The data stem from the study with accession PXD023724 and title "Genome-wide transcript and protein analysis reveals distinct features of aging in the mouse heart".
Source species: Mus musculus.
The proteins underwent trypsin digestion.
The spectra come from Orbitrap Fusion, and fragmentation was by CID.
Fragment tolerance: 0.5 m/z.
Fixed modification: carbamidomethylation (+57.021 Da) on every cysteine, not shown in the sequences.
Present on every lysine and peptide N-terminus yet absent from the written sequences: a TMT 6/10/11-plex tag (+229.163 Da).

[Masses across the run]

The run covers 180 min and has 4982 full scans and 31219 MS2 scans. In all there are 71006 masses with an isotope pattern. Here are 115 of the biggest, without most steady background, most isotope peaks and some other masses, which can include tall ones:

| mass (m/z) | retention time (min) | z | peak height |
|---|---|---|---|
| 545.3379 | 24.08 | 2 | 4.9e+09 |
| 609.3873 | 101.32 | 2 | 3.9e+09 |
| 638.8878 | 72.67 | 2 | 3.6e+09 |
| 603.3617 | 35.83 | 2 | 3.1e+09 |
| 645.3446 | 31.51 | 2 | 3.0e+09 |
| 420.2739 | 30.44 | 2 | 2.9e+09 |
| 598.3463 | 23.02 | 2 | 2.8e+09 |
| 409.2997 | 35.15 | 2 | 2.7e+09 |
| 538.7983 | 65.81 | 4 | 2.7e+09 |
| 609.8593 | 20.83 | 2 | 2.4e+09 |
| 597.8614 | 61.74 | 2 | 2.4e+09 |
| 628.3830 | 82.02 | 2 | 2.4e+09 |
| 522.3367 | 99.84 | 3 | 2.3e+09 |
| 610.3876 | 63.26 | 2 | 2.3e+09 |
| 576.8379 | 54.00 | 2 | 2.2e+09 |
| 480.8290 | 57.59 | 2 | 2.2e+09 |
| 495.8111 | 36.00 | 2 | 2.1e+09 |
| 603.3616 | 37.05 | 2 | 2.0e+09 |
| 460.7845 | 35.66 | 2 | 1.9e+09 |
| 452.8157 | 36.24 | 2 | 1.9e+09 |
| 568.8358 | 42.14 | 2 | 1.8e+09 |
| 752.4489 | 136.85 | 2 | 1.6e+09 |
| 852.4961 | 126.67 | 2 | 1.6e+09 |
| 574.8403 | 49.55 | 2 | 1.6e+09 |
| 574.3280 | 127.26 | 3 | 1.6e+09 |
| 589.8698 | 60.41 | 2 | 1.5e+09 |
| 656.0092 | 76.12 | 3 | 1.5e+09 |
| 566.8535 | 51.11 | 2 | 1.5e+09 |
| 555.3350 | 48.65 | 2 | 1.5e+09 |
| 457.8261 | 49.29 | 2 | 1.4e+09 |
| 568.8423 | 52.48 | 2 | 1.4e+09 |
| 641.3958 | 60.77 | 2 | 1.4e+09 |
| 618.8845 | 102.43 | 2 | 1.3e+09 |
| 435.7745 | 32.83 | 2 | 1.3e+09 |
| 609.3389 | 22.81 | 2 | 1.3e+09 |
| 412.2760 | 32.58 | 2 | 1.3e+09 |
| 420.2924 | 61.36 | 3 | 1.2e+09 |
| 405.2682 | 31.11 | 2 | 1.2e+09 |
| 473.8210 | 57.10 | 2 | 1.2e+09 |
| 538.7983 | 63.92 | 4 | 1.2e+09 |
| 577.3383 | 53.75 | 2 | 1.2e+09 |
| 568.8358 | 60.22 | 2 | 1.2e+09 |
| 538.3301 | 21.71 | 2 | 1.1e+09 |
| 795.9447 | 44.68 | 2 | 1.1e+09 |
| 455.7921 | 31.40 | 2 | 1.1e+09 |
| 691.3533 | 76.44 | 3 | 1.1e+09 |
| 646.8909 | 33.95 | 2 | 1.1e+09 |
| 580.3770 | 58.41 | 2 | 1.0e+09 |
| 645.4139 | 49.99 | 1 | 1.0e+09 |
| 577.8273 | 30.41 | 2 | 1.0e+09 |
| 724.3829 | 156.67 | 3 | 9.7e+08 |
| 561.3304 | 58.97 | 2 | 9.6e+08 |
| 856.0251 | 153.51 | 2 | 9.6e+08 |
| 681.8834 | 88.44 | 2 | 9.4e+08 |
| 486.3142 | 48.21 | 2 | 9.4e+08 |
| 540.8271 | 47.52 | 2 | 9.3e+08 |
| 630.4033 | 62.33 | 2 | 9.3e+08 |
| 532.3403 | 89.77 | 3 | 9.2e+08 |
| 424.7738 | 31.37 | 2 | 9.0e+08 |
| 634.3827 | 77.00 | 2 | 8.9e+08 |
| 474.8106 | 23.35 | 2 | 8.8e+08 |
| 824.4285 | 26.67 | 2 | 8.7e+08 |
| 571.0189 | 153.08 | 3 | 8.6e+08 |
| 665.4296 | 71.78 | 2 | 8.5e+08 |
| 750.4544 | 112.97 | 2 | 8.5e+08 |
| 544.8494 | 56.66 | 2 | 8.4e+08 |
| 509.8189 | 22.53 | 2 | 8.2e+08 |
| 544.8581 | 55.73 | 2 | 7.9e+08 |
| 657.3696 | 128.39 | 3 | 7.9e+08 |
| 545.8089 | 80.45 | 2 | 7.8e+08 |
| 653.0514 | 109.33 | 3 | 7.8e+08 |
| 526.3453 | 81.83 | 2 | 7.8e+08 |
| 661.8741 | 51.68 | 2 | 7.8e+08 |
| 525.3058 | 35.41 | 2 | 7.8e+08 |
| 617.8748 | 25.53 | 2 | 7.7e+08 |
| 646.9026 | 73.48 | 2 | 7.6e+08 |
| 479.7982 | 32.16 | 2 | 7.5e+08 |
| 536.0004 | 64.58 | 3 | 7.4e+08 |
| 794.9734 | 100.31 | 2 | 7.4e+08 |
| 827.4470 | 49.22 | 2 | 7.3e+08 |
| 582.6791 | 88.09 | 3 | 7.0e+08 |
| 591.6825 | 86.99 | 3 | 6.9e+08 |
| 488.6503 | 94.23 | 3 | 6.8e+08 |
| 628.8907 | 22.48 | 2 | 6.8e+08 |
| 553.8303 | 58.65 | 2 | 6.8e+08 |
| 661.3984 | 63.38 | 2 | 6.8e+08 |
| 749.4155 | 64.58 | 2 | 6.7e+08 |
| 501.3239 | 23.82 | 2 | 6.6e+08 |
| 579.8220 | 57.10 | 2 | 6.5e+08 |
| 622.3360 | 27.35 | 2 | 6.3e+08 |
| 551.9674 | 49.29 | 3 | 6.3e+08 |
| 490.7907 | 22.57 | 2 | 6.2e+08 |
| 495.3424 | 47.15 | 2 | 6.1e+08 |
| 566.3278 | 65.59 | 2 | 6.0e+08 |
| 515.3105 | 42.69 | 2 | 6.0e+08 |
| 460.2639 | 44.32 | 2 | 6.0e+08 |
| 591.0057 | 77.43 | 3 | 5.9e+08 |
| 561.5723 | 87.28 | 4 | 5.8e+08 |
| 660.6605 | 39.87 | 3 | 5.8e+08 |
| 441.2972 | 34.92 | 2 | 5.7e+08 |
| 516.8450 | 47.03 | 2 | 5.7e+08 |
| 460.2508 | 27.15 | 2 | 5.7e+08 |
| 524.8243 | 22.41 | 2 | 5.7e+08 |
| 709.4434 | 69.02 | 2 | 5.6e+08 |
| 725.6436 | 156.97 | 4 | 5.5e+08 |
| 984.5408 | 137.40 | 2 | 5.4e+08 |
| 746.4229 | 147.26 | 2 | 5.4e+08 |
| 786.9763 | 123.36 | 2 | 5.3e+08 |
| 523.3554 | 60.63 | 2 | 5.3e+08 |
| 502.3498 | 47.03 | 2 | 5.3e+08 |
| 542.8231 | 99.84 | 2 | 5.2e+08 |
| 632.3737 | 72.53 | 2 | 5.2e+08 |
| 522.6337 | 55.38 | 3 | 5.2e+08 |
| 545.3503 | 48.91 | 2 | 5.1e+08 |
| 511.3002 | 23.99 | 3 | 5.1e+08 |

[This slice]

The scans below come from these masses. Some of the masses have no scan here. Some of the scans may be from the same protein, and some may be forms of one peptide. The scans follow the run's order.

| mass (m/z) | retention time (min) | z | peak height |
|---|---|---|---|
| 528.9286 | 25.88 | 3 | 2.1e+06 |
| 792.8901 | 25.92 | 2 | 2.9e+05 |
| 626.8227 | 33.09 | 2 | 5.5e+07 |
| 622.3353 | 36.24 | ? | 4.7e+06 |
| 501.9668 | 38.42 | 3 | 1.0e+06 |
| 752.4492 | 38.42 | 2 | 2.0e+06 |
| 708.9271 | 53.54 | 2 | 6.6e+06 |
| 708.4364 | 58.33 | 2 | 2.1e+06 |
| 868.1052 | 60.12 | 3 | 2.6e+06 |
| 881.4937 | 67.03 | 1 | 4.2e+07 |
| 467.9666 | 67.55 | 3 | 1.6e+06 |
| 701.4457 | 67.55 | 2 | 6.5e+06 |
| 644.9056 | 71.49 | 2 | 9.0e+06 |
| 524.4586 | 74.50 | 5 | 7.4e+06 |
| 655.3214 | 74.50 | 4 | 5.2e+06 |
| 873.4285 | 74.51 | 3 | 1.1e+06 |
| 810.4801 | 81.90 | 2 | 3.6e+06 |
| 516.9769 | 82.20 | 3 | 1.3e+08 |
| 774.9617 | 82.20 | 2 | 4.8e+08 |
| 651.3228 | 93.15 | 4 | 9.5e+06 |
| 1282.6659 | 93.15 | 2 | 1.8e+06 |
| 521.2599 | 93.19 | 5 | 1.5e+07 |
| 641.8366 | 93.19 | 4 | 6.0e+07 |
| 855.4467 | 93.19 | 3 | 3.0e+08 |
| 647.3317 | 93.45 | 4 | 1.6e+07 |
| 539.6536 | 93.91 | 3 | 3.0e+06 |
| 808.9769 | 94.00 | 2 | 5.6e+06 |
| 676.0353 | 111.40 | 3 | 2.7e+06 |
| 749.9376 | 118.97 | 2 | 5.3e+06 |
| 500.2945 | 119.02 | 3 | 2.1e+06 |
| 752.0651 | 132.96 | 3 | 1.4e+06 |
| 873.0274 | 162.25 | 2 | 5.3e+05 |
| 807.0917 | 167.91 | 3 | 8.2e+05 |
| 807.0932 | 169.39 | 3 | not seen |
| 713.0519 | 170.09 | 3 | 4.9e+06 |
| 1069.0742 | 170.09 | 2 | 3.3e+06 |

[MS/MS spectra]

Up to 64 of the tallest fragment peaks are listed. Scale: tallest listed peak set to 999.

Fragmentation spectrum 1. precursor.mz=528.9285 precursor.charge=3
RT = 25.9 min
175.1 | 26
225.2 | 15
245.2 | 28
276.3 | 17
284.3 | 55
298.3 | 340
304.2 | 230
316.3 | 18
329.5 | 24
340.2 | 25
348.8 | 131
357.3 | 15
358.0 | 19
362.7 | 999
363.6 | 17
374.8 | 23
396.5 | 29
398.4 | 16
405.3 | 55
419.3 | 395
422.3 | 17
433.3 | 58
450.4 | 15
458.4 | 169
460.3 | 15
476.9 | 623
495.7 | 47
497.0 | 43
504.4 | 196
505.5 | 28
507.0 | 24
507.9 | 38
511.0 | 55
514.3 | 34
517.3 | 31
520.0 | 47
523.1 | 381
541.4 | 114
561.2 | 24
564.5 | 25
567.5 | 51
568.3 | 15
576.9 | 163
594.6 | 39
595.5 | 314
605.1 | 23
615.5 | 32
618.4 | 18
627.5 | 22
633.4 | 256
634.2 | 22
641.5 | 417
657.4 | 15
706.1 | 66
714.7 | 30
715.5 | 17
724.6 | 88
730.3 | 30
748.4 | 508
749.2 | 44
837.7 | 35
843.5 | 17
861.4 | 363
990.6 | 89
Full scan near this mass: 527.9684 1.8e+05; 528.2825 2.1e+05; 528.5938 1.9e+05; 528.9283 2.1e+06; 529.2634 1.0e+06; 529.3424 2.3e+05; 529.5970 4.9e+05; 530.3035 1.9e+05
Candidate: VQ[Deamidated]HELDEAEER
Match confidence: 0.98
Protein: Myosin-6 (Myh6, Q02566) (or a close relative)
Interpreted peaks:
175.1  y1 +R
304.2  y2 +E
433.3  y3 +E
504.4  y4 +A
633.4  y5 +E
748.4  y6 +D
374.8  y6(2+)
861.4  y7 +L
990.6  y8 +E
564.5  y9(2+) +H
329.5  b1 +V
458.4  b2 +Q[Deamidated]
595.5  b3 +H
298.3  b3(2+)
724.6  b4 +E
362.7  b4(2+)
837.7  b5 +L
419.3  b5(2+)
476.9  b6(2+) +D
541.4  b7(2+) +E
576.9  b8(2+) +A
641.5  b9(2+) +E
706.1  b10(2+) +E
567.5  a3
523.1  precursor-H2O(3+)
505.5  y4 13C
634.2  y5 13C
749.2  y6 13C

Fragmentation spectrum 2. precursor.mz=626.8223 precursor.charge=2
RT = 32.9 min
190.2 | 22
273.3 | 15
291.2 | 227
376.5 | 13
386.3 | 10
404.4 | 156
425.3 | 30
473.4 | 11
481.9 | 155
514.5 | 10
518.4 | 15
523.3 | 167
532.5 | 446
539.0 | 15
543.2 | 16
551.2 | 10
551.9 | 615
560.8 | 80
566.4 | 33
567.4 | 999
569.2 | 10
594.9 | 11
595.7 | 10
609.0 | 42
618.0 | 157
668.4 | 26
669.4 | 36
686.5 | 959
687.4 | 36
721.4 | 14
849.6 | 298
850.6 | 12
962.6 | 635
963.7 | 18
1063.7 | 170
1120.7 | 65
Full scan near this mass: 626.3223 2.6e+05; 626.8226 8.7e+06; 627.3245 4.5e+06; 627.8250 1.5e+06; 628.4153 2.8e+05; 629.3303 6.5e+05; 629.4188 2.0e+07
Candidate: unidentified

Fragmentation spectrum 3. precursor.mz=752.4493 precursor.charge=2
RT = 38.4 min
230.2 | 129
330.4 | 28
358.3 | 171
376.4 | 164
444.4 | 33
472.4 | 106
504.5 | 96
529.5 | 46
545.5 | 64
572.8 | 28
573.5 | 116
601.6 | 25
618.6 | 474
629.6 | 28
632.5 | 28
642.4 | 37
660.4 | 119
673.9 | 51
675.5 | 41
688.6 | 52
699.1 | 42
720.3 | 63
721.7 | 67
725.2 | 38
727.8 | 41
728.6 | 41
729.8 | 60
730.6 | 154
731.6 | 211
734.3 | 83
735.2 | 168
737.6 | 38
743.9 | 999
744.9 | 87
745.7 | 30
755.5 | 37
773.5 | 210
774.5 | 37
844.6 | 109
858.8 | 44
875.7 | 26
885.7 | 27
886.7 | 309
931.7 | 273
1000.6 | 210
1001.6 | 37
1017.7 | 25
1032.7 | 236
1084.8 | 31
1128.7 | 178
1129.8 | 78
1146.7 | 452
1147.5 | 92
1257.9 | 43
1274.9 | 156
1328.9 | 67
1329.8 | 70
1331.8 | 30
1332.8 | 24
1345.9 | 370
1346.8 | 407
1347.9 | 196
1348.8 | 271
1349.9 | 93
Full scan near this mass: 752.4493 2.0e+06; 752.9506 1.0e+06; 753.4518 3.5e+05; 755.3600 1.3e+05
Candidate: QNTSLINQK
Match confidence: 0.99
Protein: Myosin-6 (Myh6, Q02566) (or a close relative)
Interpreted peaks:
376.4  y1 +K
504.5  y2 +Q
618.6  y3 +N
731.6  y4 +I
844.6  y5 +L
931.7  y6 +S
1032.7  y7 +T
1146.7  y8 +N
358.3  b1 +Q
472.4  b2 +N
573.5  b3 +T
660.4  b4 +S
773.5  b5 +L
886.7  b6 +I
1000.6  b7 +N
1128.7  b8 +Q
642.4  b4-H2O
755.5  b5-H2O
330.4  a1
444.4  a2
545.5  a3
632.5  a4
743.9  precursor-H2O(2+)
774.5  b5 13C
1001.6  b7 13C
1147.5  y8 13C

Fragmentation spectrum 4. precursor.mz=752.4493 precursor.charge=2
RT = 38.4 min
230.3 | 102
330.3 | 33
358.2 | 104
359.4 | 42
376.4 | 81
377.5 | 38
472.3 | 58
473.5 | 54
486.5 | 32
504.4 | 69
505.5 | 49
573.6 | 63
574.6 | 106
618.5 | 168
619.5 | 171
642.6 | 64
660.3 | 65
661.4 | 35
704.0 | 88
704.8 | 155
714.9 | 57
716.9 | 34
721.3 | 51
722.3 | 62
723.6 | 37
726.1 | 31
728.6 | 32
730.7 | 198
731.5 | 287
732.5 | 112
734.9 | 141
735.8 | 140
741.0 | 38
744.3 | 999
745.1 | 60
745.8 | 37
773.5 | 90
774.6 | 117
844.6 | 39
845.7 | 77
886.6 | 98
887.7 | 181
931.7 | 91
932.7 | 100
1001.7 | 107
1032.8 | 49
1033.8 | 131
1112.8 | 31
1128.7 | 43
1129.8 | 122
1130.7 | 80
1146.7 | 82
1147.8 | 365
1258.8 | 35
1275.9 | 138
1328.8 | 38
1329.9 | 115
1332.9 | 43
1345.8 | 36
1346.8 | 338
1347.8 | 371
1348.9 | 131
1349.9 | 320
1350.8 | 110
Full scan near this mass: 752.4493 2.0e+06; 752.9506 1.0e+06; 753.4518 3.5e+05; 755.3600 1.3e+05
Same precursor as scan 3 and at about the same time. The peaks in common include that scan's y1, y2, y3, y4, y5, y6, y7 and y8.
Candidate: QNTSLINQK
Match confidence: 0.99
Protein: Myosin-6 (Myh6, Q02566) (or a close relative)
Interpreted peaks:
376.4  y1 +K
504.4  y2 +Q
618.5  y3 +N
731.5  y4 +I
844.6  y5 +L
931.7  y6 +S
1032.8  y7 +T
1146.7  y8 +N
358.2  b1 +Q
472.3  b2 +N
660.3  b4 +TS
773.5  b5 +L
886.6  b6 +I
486.5  y2-H2O
1129.8  y8-NH3
642.6  b4-H2O
330.3  a1
744.3  precursor-NH3(2+)
661.4  b4 13C
732.5  y4 13C
1130.7  y8-NH3 13C

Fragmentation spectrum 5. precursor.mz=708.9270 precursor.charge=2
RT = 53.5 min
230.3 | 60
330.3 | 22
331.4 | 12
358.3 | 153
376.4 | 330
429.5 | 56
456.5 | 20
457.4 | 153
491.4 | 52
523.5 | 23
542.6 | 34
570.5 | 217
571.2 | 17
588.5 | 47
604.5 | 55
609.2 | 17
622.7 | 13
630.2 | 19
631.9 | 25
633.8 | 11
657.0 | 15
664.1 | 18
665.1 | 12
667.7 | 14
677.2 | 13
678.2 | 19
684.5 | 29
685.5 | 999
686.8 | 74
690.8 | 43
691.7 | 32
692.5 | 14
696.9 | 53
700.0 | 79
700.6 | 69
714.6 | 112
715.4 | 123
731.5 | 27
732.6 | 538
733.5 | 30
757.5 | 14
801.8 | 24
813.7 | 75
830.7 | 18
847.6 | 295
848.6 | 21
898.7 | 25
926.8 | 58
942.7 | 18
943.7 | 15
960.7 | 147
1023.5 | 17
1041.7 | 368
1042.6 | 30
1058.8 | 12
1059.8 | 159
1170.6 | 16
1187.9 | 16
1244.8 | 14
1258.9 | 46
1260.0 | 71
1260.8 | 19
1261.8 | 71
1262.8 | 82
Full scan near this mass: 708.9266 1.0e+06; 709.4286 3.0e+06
Candidate: QVLN[Deamidated]QIDK
Match confidence: 0.95
Protein: Alpha-2-HS-glycoprotein (Ahsg, P29699)
Interpreted peaks:
376.4  y1 +K
491.4  y2 +D
604.5  y3 +I
732.6  y4 +Q
847.6  y5 +N[Deamidated]
960.7  y6 +L
1059.8  y7 +V
358.3  b1 +Q
457.4  b2 +V
570.5  b3 +L
685.5  b4 +N[Deamidated]
813.7  b5 +Q
926.8  b6 +I
1041.7  b7 +D
714.6  y4-H2O
715.4  y4-NH3
330.3  a1
429.5  a2
542.6  a3
898.7  a6
700.0  precursor-H2O(2+)
733.5  y4 13C
848.6  y5 13C
1042.6  b7 13C

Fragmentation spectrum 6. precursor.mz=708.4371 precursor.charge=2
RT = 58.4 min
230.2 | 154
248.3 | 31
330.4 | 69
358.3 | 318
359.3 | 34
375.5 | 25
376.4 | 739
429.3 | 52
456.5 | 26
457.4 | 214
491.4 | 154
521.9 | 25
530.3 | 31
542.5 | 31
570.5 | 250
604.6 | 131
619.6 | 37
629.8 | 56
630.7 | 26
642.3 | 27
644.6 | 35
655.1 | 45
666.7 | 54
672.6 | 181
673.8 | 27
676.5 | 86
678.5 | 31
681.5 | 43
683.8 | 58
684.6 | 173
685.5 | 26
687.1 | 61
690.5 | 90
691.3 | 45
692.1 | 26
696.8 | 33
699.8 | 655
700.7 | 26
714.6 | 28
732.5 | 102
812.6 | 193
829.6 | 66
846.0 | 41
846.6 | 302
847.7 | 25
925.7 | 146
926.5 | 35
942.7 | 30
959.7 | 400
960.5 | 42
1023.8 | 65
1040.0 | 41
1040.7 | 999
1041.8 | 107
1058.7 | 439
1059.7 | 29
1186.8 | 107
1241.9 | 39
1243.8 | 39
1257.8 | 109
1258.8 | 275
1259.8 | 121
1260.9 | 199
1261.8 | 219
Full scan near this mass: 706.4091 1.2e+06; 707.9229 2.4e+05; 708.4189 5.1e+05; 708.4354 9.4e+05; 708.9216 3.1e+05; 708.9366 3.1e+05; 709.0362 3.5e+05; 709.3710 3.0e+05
Compared with scan 5, this peptide measures about 0.98 Da lighter. Recurring here: scan 5's b1, b2, b3, y1, y2, y3 and y4.
Candidate: QVLNQIDK
Match confidence: 0.99
Protein: Alpha-2-HS-glycoprotein (Ahsg, P29699)
Interpreted peaks:
376.4  y1 +K
491.4  y2 +D
604.6  y3 +I
732.5  y4 +Q
846.6  y5 +N
959.7  y6 +L
1058.7  y7 +V
358.3  b1 +Q
457.4  b2 +V
570.5  b3 +L
684.6  b4 +N
812.6  b5 +Q
925.7  b6 +I
1040.7  b7 +D
714.6  y4-H2O
829.6  y5-NH3
942.7  y6-NH3
1023.8  b7-NH3
330.4  a1
542.5  a3
699.8  precursor-H2O(2+)
685.5  b4 13C
847.7  y5 13C
960.5  y6 13C
1059.7  y7 13C

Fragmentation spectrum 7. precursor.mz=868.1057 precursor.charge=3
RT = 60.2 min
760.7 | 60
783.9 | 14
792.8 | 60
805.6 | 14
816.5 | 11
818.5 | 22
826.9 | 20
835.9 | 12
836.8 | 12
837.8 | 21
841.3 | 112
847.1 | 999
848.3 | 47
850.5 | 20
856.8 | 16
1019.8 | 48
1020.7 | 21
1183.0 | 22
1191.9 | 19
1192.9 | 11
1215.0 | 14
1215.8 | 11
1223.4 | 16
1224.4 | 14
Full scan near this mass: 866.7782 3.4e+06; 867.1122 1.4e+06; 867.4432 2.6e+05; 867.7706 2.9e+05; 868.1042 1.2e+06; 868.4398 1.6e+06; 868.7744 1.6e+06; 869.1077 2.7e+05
Candidate: no reliable match

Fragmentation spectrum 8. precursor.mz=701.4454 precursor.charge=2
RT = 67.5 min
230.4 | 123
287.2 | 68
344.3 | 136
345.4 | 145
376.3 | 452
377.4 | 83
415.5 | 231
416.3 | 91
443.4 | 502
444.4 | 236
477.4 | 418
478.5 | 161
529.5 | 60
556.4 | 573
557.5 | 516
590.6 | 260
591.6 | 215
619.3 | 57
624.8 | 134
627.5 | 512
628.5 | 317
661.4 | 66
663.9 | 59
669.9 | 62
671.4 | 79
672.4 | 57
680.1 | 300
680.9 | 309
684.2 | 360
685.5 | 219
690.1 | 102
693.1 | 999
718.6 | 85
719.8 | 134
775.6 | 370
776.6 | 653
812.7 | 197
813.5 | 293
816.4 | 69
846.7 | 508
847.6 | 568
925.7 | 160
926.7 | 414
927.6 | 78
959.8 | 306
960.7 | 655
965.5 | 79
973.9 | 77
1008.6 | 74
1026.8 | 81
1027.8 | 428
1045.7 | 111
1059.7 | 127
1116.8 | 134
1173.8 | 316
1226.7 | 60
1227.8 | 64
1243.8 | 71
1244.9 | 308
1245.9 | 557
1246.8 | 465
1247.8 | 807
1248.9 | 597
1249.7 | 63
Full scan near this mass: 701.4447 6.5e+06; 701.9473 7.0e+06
Candidate: GGVLAGQLTK
Match confidence: 0.99
Protein: Lysophosphatidic acid phosphatase type 6 (Acp6, Q8BP40)
Interpreted peaks:
376.3  y1 +K
477.4  y2 +T
590.6  y3 +L
718.6  y4 +Q
775.6  y5 +G
846.7  y6 +A
959.8  y7 +L
287.2  b1 +G
344.3  b2 +G
443.4  b3 +V
556.4  b4 +L
627.5  b5 +A
812.7  b7 +GQ
925.7  b8 +L
1026.8  b9 +T
1008.6  b9-H2O
415.5  a3
377.4  y1 13C
478.5  y2 13C

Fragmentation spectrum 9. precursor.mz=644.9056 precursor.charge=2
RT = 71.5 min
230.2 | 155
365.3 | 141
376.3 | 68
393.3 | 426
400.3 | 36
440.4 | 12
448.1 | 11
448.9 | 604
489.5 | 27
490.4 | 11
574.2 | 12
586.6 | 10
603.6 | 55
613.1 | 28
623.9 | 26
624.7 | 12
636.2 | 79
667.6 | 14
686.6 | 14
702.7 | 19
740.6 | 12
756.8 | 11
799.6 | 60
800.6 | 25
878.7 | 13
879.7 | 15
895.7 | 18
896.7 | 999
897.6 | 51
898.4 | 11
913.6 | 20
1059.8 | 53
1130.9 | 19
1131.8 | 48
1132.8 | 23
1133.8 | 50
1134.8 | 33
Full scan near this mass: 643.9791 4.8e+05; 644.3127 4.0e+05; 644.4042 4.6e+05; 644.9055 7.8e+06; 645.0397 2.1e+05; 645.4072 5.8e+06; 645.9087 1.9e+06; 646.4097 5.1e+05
Candidate: YPPVNLK
Match confidence: 0.99
Protein: Collagen alpha-6(VI) chain (Col6a6, Q8C6K9)
Interpreted peaks:
376.3  y1 +K
489.5  y2 +L
603.6  y3 +N
799.6  y5 +PV
400.3  y5(2+)
896.7  y6 +P
448.9  y6(2+)
393.3  b1 +Y
686.6  b4 +PPV
913.6  b6 +NL
365.3  a1
636.2  precursor-H2O(2+)
897.6  y6 13C

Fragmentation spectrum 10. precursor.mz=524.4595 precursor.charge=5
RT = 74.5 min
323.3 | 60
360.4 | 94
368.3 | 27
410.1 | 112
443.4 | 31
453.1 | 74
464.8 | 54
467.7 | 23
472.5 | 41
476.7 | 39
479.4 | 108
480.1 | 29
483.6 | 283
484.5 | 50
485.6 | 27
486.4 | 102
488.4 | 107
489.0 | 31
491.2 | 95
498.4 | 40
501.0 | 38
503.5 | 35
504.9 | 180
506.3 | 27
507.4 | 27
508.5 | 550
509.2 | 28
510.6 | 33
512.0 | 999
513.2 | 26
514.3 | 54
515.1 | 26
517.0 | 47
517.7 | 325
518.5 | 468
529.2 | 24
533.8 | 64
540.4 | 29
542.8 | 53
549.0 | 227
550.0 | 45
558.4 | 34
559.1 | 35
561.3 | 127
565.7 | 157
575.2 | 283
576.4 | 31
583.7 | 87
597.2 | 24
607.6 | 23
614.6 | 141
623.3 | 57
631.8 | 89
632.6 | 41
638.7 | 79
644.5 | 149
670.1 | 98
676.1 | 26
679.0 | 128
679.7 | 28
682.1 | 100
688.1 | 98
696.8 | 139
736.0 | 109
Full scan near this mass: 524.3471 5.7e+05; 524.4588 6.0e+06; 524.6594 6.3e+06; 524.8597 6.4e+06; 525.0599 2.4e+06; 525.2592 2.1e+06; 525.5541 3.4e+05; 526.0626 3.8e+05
Candidate: KM[Oxidation]EGDLNEMEIQLSQANR + a calcium ion in place of two protons (+37.947 Da) (site open)
Match confidence: 0.90
Protein: Myosin-6 (Myh6, Q02566)
Interpreted peaks:
360.4  y3 +ANR
488.4  y4 +Q
549.0  y9(2+)
614.6  y10(2+) +M
679.0  y11(2+) +E
736.0  y12(2+) +N
518.5  b5(2+)
631.8  b7(2+) +LN
575.2  y5 or b6(2+)

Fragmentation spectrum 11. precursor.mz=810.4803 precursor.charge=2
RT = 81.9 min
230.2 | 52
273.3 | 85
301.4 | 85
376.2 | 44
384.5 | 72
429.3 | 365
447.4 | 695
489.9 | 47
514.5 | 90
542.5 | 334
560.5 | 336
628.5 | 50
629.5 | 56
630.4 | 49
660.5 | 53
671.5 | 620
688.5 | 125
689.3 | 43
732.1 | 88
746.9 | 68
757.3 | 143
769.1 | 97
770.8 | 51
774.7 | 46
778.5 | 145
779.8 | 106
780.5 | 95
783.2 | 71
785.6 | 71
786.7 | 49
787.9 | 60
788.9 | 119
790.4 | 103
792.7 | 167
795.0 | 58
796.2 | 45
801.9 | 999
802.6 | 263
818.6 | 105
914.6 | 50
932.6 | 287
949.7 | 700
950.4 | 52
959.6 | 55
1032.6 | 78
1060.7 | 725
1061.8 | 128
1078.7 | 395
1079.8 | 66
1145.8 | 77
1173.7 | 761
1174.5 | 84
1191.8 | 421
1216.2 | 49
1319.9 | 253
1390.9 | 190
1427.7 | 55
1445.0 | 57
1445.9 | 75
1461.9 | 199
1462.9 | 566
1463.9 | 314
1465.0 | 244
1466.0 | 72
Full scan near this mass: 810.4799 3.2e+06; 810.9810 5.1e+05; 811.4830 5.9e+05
Candidate: AQLEFNQIKA
Match confidence: 0.99
Protein: Myosin-6 (Myh6, Q02566) (or a close relative)
Interpreted peaks:
447.4  y2 +KA
560.5  y3 +I
688.5  y4 +Q
802.6  y5 +N
949.7  y6 +F
1078.7  y7 +E
1191.8  y8 +L
1319.9  y9 +Q
660.5  y9(2+)
301.4  b1 +A
429.3  b2 +Q
671.5  b4 +LE
818.6  b5 +F
932.6  b6 +N
1060.7  b7 +Q
1173.7  b8 +I
785.6  y5-NH3
914.6  b6-H2O
273.3  a1
514.5  a3
1032.6  a7
1145.8  a8
542.5  b3 or y3-H2O
801.9  precursor-H2O(2+)
689.3  y4 13C
1061.8  b7 13C
1079.8  y7 13C
1174.5  b8 13C

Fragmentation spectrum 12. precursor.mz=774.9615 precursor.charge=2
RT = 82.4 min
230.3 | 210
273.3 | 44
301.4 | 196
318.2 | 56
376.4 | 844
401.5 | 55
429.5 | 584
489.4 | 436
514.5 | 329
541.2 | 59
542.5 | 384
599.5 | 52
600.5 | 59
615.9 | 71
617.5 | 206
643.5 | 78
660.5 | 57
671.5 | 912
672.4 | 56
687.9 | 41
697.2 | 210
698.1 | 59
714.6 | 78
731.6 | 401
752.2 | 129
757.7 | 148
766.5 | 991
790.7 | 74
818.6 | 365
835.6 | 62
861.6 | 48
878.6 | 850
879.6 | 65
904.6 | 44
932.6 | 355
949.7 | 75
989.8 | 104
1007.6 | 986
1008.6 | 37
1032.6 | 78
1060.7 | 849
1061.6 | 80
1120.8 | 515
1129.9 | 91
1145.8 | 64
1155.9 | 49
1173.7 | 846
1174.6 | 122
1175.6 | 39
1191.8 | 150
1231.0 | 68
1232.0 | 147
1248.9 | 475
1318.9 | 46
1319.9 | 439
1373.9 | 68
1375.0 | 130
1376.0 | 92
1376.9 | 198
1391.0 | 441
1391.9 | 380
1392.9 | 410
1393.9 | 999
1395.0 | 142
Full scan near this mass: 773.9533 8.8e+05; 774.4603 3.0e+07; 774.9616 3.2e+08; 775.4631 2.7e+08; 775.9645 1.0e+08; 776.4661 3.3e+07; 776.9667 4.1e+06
Compared with scan 11, the neutral mass is about 71.04 Da lighter. Recurring here: scan 11's b1, b2, b4, b5, b6, b7 and b8. Shifted by that mass: scan 11's y2 to 376.4 (y1 here), y3 to 489.4 (y2 here), y4 to 617.5 (y3 here), y5 to 731.6 (y4 here), y6 to 878.6 (y5 here).
Candidate: AQLEFNQIK
Match confidence: 0.99
Protein: Myosin-6 (Myh6, Q02566) (or a close relative)
Interpreted peaks:
376.4  y1 +K
489.4  y2 +I
617.5  y3 +Q
731.6  y4 +N
878.6  y5 +F
1007.6  y6 +E
1120.8  y7 +L
1248.9  y8 +Q
301.4  b1 +A
429.5  b2 +Q
542.5  b3 +L
671.5  b4 +E
818.6  b5 +F
932.6  b6 +N
1060.7  b7 +Q
1173.7  b8 +I
599.5  y3-H2O
600.5  y3-NH3
714.6  y4-NH3
861.6  y5-NH3
273.3  a1
514.5  a3
643.5  a4
904.6  a6
1032.6  a7
1145.8  a8
766.5  precursor-H2O(2+)
672.4  b4 13C
879.6  y5 13C
1008.6  y6 13C
1061.6  b7 13C
1174.6  b8 13C

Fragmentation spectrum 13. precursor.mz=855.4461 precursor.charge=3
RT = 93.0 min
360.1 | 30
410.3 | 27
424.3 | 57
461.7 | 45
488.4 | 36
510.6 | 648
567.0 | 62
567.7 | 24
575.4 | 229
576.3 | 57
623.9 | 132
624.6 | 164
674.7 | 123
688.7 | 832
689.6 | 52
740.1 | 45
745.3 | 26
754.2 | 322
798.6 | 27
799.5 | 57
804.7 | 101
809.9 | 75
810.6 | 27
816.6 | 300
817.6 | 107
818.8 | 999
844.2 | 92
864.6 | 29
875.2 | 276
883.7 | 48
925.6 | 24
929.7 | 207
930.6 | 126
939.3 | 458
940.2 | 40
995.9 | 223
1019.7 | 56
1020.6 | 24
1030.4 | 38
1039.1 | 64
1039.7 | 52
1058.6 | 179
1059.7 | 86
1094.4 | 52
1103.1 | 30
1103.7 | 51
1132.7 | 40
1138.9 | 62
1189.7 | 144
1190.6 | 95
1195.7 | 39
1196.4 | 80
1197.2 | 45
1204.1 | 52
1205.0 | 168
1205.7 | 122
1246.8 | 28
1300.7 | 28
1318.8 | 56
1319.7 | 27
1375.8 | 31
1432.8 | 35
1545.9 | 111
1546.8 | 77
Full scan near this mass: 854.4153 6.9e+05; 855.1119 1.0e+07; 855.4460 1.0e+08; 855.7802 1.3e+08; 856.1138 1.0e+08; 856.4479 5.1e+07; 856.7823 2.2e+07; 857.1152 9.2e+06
Candidate: KMEGDLNEMEIQLSQANR
Match confidence: 0.99
Protein: Myosin-6 (Myh6, Q02566)
Interpreted peaks:
488.4  y4
575.4  y5 +S
816.6  y7 +QL
929.7  y8 +I
1058.6  y9 +E
1189.7  y10 +M
1318.8  y11 +E
1432.8  y12 +N
1545.9  y13 +L
1019.7  b5
510.6  b5(2+)
1132.7  b6 +L
567.0  b6(2+)
1246.8  b7 +N
623.9  b7(2+)
1375.8  b8 +E
754.2  b9(2+) +M
818.8  b10(2+) +E
875.2  b11(2+) +I
939.3  b12(2+) +Q
995.9  b13(2+) +L
1039.1  b14(2+) +S
1103.1  b15(2+) +Q
1195.7  b17(2+) +AN
798.6  y7-H2O
799.5  y7-NH3
1300.7  y11-H2O
688.7  b8(2+) or y6
576.3  y5 13C
817.6  y7 13C
930.6  y8 13C
1020.6  b5 13C
1059.7  y9 13C
1190.6  y10 13C
1319.7  y11 13C
1546.8  y13 13C

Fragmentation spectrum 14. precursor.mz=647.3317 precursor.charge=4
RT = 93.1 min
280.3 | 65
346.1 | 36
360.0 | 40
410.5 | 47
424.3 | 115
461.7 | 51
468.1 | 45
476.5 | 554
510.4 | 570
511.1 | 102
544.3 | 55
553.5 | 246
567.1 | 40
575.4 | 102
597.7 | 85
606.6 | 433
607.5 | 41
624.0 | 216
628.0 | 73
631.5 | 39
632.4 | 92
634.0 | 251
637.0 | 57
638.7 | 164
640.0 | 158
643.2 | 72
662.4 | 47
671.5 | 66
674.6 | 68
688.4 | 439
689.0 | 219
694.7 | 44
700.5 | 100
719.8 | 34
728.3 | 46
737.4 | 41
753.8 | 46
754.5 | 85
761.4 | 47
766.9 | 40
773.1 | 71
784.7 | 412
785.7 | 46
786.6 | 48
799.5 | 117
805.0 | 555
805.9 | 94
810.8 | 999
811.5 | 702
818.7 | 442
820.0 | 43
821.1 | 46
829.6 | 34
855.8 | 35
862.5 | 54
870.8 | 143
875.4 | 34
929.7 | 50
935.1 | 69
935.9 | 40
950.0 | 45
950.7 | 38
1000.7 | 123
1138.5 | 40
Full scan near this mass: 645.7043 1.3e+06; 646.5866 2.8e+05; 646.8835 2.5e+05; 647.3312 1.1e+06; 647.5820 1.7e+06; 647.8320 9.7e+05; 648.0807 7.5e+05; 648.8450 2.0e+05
Candidate: no peptide assigned

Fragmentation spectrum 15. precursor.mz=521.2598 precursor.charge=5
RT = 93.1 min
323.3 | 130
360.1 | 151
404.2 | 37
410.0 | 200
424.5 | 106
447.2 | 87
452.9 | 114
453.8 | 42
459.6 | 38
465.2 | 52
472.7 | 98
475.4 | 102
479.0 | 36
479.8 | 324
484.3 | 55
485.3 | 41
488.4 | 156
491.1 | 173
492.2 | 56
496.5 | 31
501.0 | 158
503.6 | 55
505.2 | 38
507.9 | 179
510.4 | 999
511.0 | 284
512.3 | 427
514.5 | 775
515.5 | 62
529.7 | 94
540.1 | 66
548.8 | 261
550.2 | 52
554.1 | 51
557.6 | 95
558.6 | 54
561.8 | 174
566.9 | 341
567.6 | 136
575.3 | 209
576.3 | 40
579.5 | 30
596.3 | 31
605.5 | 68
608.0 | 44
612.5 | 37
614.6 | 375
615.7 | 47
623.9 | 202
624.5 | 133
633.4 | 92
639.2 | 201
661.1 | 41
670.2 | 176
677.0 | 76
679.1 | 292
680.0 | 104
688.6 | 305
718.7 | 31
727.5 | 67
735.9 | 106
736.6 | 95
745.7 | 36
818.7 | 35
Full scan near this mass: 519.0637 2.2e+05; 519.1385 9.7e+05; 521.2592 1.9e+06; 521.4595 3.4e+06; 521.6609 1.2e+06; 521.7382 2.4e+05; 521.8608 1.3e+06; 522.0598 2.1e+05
Relative to scan 10, this peptide measures about 16.00 Da lighter. The peaks in common include that scan's y4, y9(2+), y10(2+), y11(2+) and y12(2+). Moved by the same mass, divided by the ion's charge: that scan's b5(2+) to 510.4, b7(2+) to 623.9.
Candidate: KMEGDLNEMEIQLSQANR + a calcium ion in place of two protons (+37.947 Da) (site open)
Match confidence: 0.90
Protein: Myosin-6 (Myh6, Q02566)
Interpreted peaks:
488.4  y4
575.3  y5 +S
688.6  y6 +L
548.8  y9(2+) +E[Cation:Ca]IQ
614.6  y10(2+) +M
679.1  y11(2+) +E
735.9  y12(2+) +N
424.5  b3(2+) +KME
452.9  b4(2+) +G
510.4  b5(2+) +D
566.9  b6(2+) +L
623.9  b7(2+) +N
360.1  y3 or b2(2+)
576.3  y5 13C

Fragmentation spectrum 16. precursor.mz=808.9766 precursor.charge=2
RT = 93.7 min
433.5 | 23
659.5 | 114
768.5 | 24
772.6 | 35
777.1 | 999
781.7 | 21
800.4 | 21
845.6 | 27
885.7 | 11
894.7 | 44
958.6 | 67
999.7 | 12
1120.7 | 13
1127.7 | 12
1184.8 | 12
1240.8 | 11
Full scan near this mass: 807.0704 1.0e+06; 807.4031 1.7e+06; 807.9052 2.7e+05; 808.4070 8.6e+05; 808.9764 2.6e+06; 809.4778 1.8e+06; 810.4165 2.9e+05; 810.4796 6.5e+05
Candidate: M[Oxidation]LQNLLPEGK
Match confidence: 0.99
Protein: Carboxylesterase 1C (Ces1c, P23953)
Interpreted peaks:
433.5  y2 +GK
659.5  y4 +PE
772.6  y5 +L
885.7  y6 +L
999.7  y7 +N
1127.7  y8 +Q
845.6  b5
958.6  b6 +L
1184.8  b8 +PE

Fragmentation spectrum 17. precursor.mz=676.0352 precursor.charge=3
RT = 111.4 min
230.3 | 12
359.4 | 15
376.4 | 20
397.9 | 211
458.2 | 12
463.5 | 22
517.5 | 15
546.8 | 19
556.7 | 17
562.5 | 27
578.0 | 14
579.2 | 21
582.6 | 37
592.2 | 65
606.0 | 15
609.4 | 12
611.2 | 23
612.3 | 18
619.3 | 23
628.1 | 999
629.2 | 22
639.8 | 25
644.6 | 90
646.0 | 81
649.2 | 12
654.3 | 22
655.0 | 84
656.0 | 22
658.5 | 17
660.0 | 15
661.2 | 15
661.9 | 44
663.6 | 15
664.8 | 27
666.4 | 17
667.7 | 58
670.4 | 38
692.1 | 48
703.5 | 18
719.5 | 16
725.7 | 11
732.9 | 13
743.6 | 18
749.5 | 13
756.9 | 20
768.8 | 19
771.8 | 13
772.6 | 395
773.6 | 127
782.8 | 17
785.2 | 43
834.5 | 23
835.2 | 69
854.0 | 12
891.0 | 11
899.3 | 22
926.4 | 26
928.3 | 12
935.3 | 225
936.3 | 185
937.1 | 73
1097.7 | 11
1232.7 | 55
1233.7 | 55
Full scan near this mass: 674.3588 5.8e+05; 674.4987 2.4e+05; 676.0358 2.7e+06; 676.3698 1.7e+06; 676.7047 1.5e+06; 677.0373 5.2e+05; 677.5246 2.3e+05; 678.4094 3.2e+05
Candidate: EVGEVLCTDPLVSK with a sodium ion in place of a proton (+21.982 Da); the site is not settled
Match confidence: 0.90
Protein: Succinate-semialdehyde dehydrogenase, mitochondrial (Aldh5a1, Q8BWF0)
Interpreted peaks:
463.5  y2 +SK
562.5  y3 +V
772.6  y5 +PL
692.1  y10(2+)
785.2  y12(2+) +GE
834.5  y13(2+) +V
644.6  b4
628.1  b9(2+)
670.4  precursor-H2O(3+)
773.6  y5 13C

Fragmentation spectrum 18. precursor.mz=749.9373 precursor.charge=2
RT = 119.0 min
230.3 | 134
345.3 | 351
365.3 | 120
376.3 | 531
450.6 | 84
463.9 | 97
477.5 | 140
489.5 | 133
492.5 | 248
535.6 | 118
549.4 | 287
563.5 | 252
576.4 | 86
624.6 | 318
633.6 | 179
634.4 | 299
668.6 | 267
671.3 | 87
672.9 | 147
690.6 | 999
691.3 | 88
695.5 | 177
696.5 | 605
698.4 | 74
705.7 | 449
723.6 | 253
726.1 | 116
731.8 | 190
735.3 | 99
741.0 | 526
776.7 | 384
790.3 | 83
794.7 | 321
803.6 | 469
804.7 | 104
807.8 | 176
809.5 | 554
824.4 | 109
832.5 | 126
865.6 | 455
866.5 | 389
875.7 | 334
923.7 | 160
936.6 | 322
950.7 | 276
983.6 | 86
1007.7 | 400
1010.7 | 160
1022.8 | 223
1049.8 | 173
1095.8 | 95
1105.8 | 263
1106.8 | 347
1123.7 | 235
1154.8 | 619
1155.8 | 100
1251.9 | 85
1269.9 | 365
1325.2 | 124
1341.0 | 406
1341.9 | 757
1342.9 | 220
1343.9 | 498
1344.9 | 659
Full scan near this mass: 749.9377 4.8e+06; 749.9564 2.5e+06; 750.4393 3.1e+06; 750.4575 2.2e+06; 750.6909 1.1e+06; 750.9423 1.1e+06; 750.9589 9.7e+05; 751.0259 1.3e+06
Candidate: N[Deamidated]FGFIGGSLK
Match confidence: 0.99
Protein: Collagen alpha-6(VI) chain (Col6a6, Q8C6K9) (or a close relative)
Interpreted peaks:
376.3  y1 +K
489.5  y2 +L
576.4  y3 +S
633.6  y4 +G
690.6  y5 +G
803.6  y6 +I
950.7  y7 +F
1007.7  y8 +G
1154.8  y9 +F
345.3  b1 +N[Deamidated]
549.4  b3 +FG
696.5  b4 +F
809.5  b5 +I
923.7  b7 +GG
1010.7  b8 +S
1123.7  b9 +L
741.0  precursor-H2O(2+)
804.7  y6 13C
1155.8  y9 13C

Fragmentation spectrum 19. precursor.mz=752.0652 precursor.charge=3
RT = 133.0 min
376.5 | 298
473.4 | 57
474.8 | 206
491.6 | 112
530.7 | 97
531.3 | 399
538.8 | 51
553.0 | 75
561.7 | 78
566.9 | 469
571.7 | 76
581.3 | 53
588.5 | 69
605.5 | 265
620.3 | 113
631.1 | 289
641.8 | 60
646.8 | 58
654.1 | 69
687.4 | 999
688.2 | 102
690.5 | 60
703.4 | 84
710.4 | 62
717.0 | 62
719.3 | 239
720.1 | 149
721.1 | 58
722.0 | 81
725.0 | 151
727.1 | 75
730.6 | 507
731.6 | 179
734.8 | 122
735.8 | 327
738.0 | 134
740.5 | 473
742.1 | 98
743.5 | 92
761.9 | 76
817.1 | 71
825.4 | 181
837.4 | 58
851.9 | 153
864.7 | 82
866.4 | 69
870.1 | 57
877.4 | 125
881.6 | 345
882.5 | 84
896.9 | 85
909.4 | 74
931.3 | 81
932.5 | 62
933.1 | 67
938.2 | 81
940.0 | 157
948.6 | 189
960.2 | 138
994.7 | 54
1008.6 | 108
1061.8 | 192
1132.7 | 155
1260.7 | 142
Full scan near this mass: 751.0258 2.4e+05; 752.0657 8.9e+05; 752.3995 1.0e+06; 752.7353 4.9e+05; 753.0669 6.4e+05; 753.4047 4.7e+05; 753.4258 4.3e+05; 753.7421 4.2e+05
Candidate: GM[Oxidation]SIDQALAQLEFNDK
Match confidence: 0.99
Protein: Large ribosomal subunit protein uL22m (Mrpl22, Q8BU88)
Interpreted peaks:
376.5  y1 +K
491.6  y2 +D
605.5  y3 +N
881.6  y5 +EF
994.7  y6 +L
654.1  y9(2+) +LAQ
877.4  b6
948.6  b7 +A
1061.8  b8 +L
531.3  b8(2+)
1132.7  b9 +A
566.9  b9(2+)
1260.7  b10 +Q
631.1  b10(2+)
687.4  b11(2+) +L
825.4  b13(2+) +EF
940.0  b15(2+) +ND
473.4  y2-H2O
931.3  b15-H2O(2+)

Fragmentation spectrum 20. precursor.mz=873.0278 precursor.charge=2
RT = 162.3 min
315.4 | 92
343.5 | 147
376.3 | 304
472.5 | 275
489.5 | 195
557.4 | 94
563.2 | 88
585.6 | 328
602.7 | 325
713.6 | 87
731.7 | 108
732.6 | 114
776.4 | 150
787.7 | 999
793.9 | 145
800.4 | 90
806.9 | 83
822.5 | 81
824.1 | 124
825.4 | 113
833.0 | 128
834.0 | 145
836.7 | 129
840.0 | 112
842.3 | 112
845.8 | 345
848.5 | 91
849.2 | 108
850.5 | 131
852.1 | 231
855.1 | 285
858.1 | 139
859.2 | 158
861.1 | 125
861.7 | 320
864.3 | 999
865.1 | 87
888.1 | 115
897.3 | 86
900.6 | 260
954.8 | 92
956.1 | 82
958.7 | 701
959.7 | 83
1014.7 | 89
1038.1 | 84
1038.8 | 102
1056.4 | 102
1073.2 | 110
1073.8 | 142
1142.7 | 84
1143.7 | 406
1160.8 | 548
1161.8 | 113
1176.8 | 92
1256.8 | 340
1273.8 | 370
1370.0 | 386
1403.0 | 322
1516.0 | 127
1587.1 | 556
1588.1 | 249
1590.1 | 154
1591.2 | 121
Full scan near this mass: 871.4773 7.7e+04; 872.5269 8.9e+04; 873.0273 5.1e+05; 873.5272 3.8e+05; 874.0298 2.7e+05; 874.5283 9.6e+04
Candidate: LEISDLNELLK
Match confidence: 0.99
Protein: Large ribosomal subunit protein bL12m (Mrpl12, Q9DB15)
Interpreted peaks:
376.3  y1 +K
489.5  y2 +L
602.7  y3 +L
731.7  y4 +E
845.8  y5 +N
958.7  y6 +L
1073.8  y7 +D
1160.8  y8 +S
1273.8  y9 +I
1403.0  y10 +E
343.5  b1 +L
472.5  b2 +E
585.6  b3 +I
787.7  b5 +SD
900.6  b6 +L
1014.7  b7 +N
1143.7  b8 +E
1256.8  b9 +L
1370.0  b10 +L
713.6  y4-H2O
315.4  a1
557.4  a3
864.3  precursor-H2O(2+)
959.7  y6 13C
1161.8  y8 13C

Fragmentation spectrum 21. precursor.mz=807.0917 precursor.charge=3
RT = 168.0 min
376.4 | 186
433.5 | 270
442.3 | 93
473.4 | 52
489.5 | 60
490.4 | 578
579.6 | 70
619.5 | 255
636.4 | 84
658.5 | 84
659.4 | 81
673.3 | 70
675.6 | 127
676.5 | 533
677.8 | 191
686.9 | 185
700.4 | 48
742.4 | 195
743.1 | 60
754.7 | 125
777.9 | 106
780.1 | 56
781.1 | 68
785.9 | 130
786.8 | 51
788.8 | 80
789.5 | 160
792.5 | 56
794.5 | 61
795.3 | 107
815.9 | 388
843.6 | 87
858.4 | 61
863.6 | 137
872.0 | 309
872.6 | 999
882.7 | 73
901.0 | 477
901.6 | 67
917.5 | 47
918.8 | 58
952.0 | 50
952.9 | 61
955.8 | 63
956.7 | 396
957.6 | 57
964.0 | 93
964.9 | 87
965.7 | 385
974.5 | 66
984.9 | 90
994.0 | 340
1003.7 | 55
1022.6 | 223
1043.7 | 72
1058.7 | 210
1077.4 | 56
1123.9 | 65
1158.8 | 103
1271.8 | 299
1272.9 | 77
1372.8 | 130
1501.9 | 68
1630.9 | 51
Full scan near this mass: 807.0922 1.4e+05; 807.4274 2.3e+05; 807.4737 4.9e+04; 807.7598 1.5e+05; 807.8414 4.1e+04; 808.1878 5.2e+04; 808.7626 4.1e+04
Candidate: NLQEEISDLTEQ[Deamidated]LGEGGK
Match confidence: 0.95
Protein: Myosin-6 (Myh6, Q02566)
Interpreted peaks:
376.4  y1 +K
433.5  y2 +G
490.4  y3 +G
619.5  y4 +E
676.5  y5 +G
789.5  y6 +L
843.6  b5
956.7  b6 +I
1043.7  b7 +S
1158.8  b8 +D
1271.8  b9 +L
636.4  b9(2+)
1372.8  b10 +T
686.9  b10(2+)
1501.9  b11 +E
1630.9  b12 +Q[Deamidated]
815.9  b12(2+)
872.6  b13(2+) +L
901.0  b14(2+) +G
965.7  b15(2+) +E
994.0  b16(2+) +G
1022.6  b17(2+) +G
473.4  y3-NH3
658.5  y5-H2O
780.1  y13-H2O(2+)
863.6  b13-H2O(2+)
957.6  b6 13C
1272.9  b9 13C

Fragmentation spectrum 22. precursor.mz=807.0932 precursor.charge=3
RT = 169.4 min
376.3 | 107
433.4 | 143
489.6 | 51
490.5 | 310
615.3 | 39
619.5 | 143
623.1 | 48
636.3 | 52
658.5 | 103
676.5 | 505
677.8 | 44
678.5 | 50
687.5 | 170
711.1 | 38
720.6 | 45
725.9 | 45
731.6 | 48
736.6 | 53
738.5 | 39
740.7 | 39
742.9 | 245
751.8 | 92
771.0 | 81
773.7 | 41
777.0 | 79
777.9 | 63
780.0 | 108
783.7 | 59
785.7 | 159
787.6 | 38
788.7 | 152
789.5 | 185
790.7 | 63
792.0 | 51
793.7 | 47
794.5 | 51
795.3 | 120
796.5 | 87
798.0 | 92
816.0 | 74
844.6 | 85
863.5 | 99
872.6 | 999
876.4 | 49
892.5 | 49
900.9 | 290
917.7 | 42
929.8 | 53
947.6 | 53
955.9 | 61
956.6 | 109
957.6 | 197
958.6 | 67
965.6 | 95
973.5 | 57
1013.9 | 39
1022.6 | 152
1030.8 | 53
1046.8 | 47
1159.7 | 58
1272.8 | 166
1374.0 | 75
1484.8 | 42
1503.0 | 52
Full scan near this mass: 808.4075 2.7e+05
Same precursor as scan 21. A modification may sit on another residue here, which would move the fragments between the two sites. Recurring here: scan 21's b15(2+), b17(2+), y1, y2, y3, y4, y5 and y6.
Candidate: N[Deamidated]LQEEISDLTEQLGEGGK
Match confidence: 0.90
Other candidates: NLQ[Deamidated]EEISDLTEQLGEGGK (confidence 0.05)
The doubt is over which residue is modified.
Protein: Myosin-6 (Myh6, Q02566)
Interpreted peaks (top candidate):
376.3  y1 +K
433.4  y2 +G
490.5  y3 +G
619.5  y4 +E
676.5  y5 +G
789.5  y6 +L
1046.8  y8 +EQ
788.7  y13(2+)
844.6  b5
957.6  b6 +I
1159.7  b8 +SD
1272.8  b9 +L
1503.0  b11 +TE
751.8  b11(2+)
816.0  b12(2+) +Q
872.6  b13(2+) +L
965.6  b15(2+) +GE
1022.6  b17(2+) +GG
658.5  y5-H2O
678.5  b10-H2O(2+)
1484.8  b11-H2O
863.5  b13-H2O(2+)
956.6  b15-H2O(2+)
687.5  b10(2+) or a4
790.7  y6 13C
958.6  b6 13C

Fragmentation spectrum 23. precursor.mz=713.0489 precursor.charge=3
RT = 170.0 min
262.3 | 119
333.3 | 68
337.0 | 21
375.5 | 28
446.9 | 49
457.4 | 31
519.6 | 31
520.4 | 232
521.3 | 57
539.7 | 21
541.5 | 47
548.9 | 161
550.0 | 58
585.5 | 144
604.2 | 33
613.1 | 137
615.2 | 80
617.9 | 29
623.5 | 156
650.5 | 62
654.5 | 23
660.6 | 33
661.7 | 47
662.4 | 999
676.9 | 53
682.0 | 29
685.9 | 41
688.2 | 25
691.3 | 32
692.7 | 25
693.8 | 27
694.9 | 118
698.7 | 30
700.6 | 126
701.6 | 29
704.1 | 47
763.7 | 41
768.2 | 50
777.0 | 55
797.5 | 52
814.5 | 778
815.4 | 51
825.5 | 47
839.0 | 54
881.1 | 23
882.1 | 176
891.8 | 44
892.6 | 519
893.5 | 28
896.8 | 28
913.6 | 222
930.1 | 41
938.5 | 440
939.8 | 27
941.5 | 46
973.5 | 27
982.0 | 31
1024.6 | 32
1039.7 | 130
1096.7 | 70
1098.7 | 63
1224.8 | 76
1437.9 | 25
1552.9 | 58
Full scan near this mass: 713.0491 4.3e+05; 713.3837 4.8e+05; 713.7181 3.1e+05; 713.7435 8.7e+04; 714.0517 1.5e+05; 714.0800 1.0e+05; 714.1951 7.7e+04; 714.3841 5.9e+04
Candidate: FLCLEFGQVNDPLISR
Match confidence: 0.99
Protein: 2-methoxy-6-polyprenyl-1,4-benzoquinol methylase, mitochondrial (Coq5, Q9CXI0)
Interpreted peaks:
262.3  y2 +SR
585.5  y5 +PLI
700.6  y6 +D
814.5  y7 +N
913.6  y8 +V
457.4  y8(2+)
1098.7  y10 +GQ
623.5  y11(2+) +F
688.2  y12(2+) +E
881.1  y15(2+) +LCL
650.5  b3 +FLC
763.7  b4 +L
892.6  b5 +E
1039.7  b6 +F
520.4  b6(2+)
1096.7  b7 +G
548.9  b7(2+)
1224.8  b8 +Q
613.1  b8(2+)
662.4  b9(2+) +V
1437.9  b10 +N
1552.9  b11 +D
777.0  b11(2+)
825.5  b12(2+) +P
882.1  b13(2+) +L
938.5  b14(2+) +I
982.0  b15(2+) +S
797.5  y7-NH3
1024.6  y9-NH3
615.2  y11-NH3(2+)
701.6  y6 13C
815.4  y7 13C
893.5  b5 13C

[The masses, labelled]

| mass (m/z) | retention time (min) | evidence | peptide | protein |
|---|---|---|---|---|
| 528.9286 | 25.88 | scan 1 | VQ[Deamidated]HELDEAEER | Myh6 (or a close relative) |
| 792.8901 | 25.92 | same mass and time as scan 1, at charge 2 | VQ[Deamidated]HELDEAEER | Myh6 (or a close relative) |
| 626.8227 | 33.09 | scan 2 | not assigned | - |
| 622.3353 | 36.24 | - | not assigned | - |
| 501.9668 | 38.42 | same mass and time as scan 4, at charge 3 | QNTSLINQK | Myh6 (or a close relative) |
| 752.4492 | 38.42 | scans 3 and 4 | QNTSLINQK | Myh6 (or a close relative) |
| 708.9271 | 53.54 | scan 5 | QVLN[Deamidated]QIDK | Ahsg |
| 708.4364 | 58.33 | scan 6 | QVLNQIDK | Ahsg |
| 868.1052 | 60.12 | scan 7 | not assigned | - |
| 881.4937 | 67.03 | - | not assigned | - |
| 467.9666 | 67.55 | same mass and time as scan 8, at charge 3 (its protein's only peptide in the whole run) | GGVLAGQLTK | Acp6 (rests on one peptide) |
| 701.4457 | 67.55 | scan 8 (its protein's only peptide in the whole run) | GGVLAGQLTK | Acp6 (rests on one peptide) |
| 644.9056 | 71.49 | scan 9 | YPPVNLK | Col6a6 |
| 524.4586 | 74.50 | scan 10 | KM[Oxidation]EGDLNEMEIQLSQANR with a calcium ion in place of two protons (+37.947 Da) (unlocalised) | Myh6 |
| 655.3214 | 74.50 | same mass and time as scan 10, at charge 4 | KM[Oxidation]EGDLNEMEIQLSQANR with a calcium ion in place of two protons (+37.947 Da); the site is not settled | Myh6 |
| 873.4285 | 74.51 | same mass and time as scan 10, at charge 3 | KM[Oxidation]EGDLNEMEIQLSQANR with a calcium ion in place of two protons (+37.947 Da); the site is not settled | Myh6 |
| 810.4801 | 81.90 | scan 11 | AQLEFNQIKA | Myh6 (or a close relative) |
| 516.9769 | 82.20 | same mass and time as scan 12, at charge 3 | AQLEFNQIK | Myh6 (or a close relative) |
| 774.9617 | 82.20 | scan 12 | AQLEFNQIK | Myh6 (or a close relative) |
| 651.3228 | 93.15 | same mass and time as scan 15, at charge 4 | KMEGDLNEMEIQLSQANR plus a calcium ion in place of two protons (+37.947 Da), site not determined | Myh6 |
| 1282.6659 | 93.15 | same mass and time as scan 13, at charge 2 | KMEGDLNEMEIQLSQANR | Myh6 |
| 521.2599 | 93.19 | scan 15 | KMEGDLNEMEIQLSQANR with a calcium ion in place of two protons (+37.947 Da) (unlocalised) | Myh6 |
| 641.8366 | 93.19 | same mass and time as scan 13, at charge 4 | KMEGDLNEMEIQLSQANR | Myh6 |
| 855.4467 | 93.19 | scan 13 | KMEGDLNEMEIQLSQANR | Myh6 |
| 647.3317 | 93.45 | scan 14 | not assigned | - |
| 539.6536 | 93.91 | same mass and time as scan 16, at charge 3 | M[Oxidation]LQNLLPEGK | Ces1c |
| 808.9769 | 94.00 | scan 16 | M[Oxidation]LQNLLPEGK | Ces1c |
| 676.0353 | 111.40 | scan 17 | EVGEVLCTDPLVSK, carrying a sodium ion in place of a proton (+21.982 Da) at an undetermined site | Aldh5a1 |
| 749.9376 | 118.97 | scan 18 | N[Deamidated]FGFIGGSLK | Col6a6 (or a close relative) |
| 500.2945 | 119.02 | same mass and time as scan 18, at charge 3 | N[Deamidated]FGFIGGSLK | Col6a6 (or a close relative) |
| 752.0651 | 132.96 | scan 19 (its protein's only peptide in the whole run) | GM[Oxidation]SIDQALAQLEFNDK | Mrpl22 (rests on one peptide) |
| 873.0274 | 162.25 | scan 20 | LEISDLNELLK | Mrpl12 |
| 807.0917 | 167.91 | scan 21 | NLQEEISDLTEQ[Deamidated]LGEGGK | Myh6 |
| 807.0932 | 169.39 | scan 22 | N[Deamidated]LQEEISDLTEQLGEGGK (site uncertain) | Myh6 |
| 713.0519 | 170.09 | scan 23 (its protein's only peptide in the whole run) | FLCLEFGQVNDPLISR | Coq5 (rests on one peptide) |
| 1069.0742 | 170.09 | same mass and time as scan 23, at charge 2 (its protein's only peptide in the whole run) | FLCLEFGQVNDPLISR | Coq5 (rests on one peptide) |

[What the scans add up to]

- Scans 1, 3, 4, 10, 11, 12, 13, 15, 21 and 22: 6 peptides of Myosin-6 (Myh6, Q02566). These scans cover residues 1506-1523, 1563-1572, 1619-1636, 1721-1729 and 1901-1911 of its 1938 residues. 4 of the peptides could also come from a close relative.
- Scans 9 and 18: 2 peptides of Collagen alpha-6(VI) chain (Col6a6, Q8C6K9). These scans cover residues 96-105 and 2172-2178 of its 2265 residues. 1 of the peptides could also come from a close relative.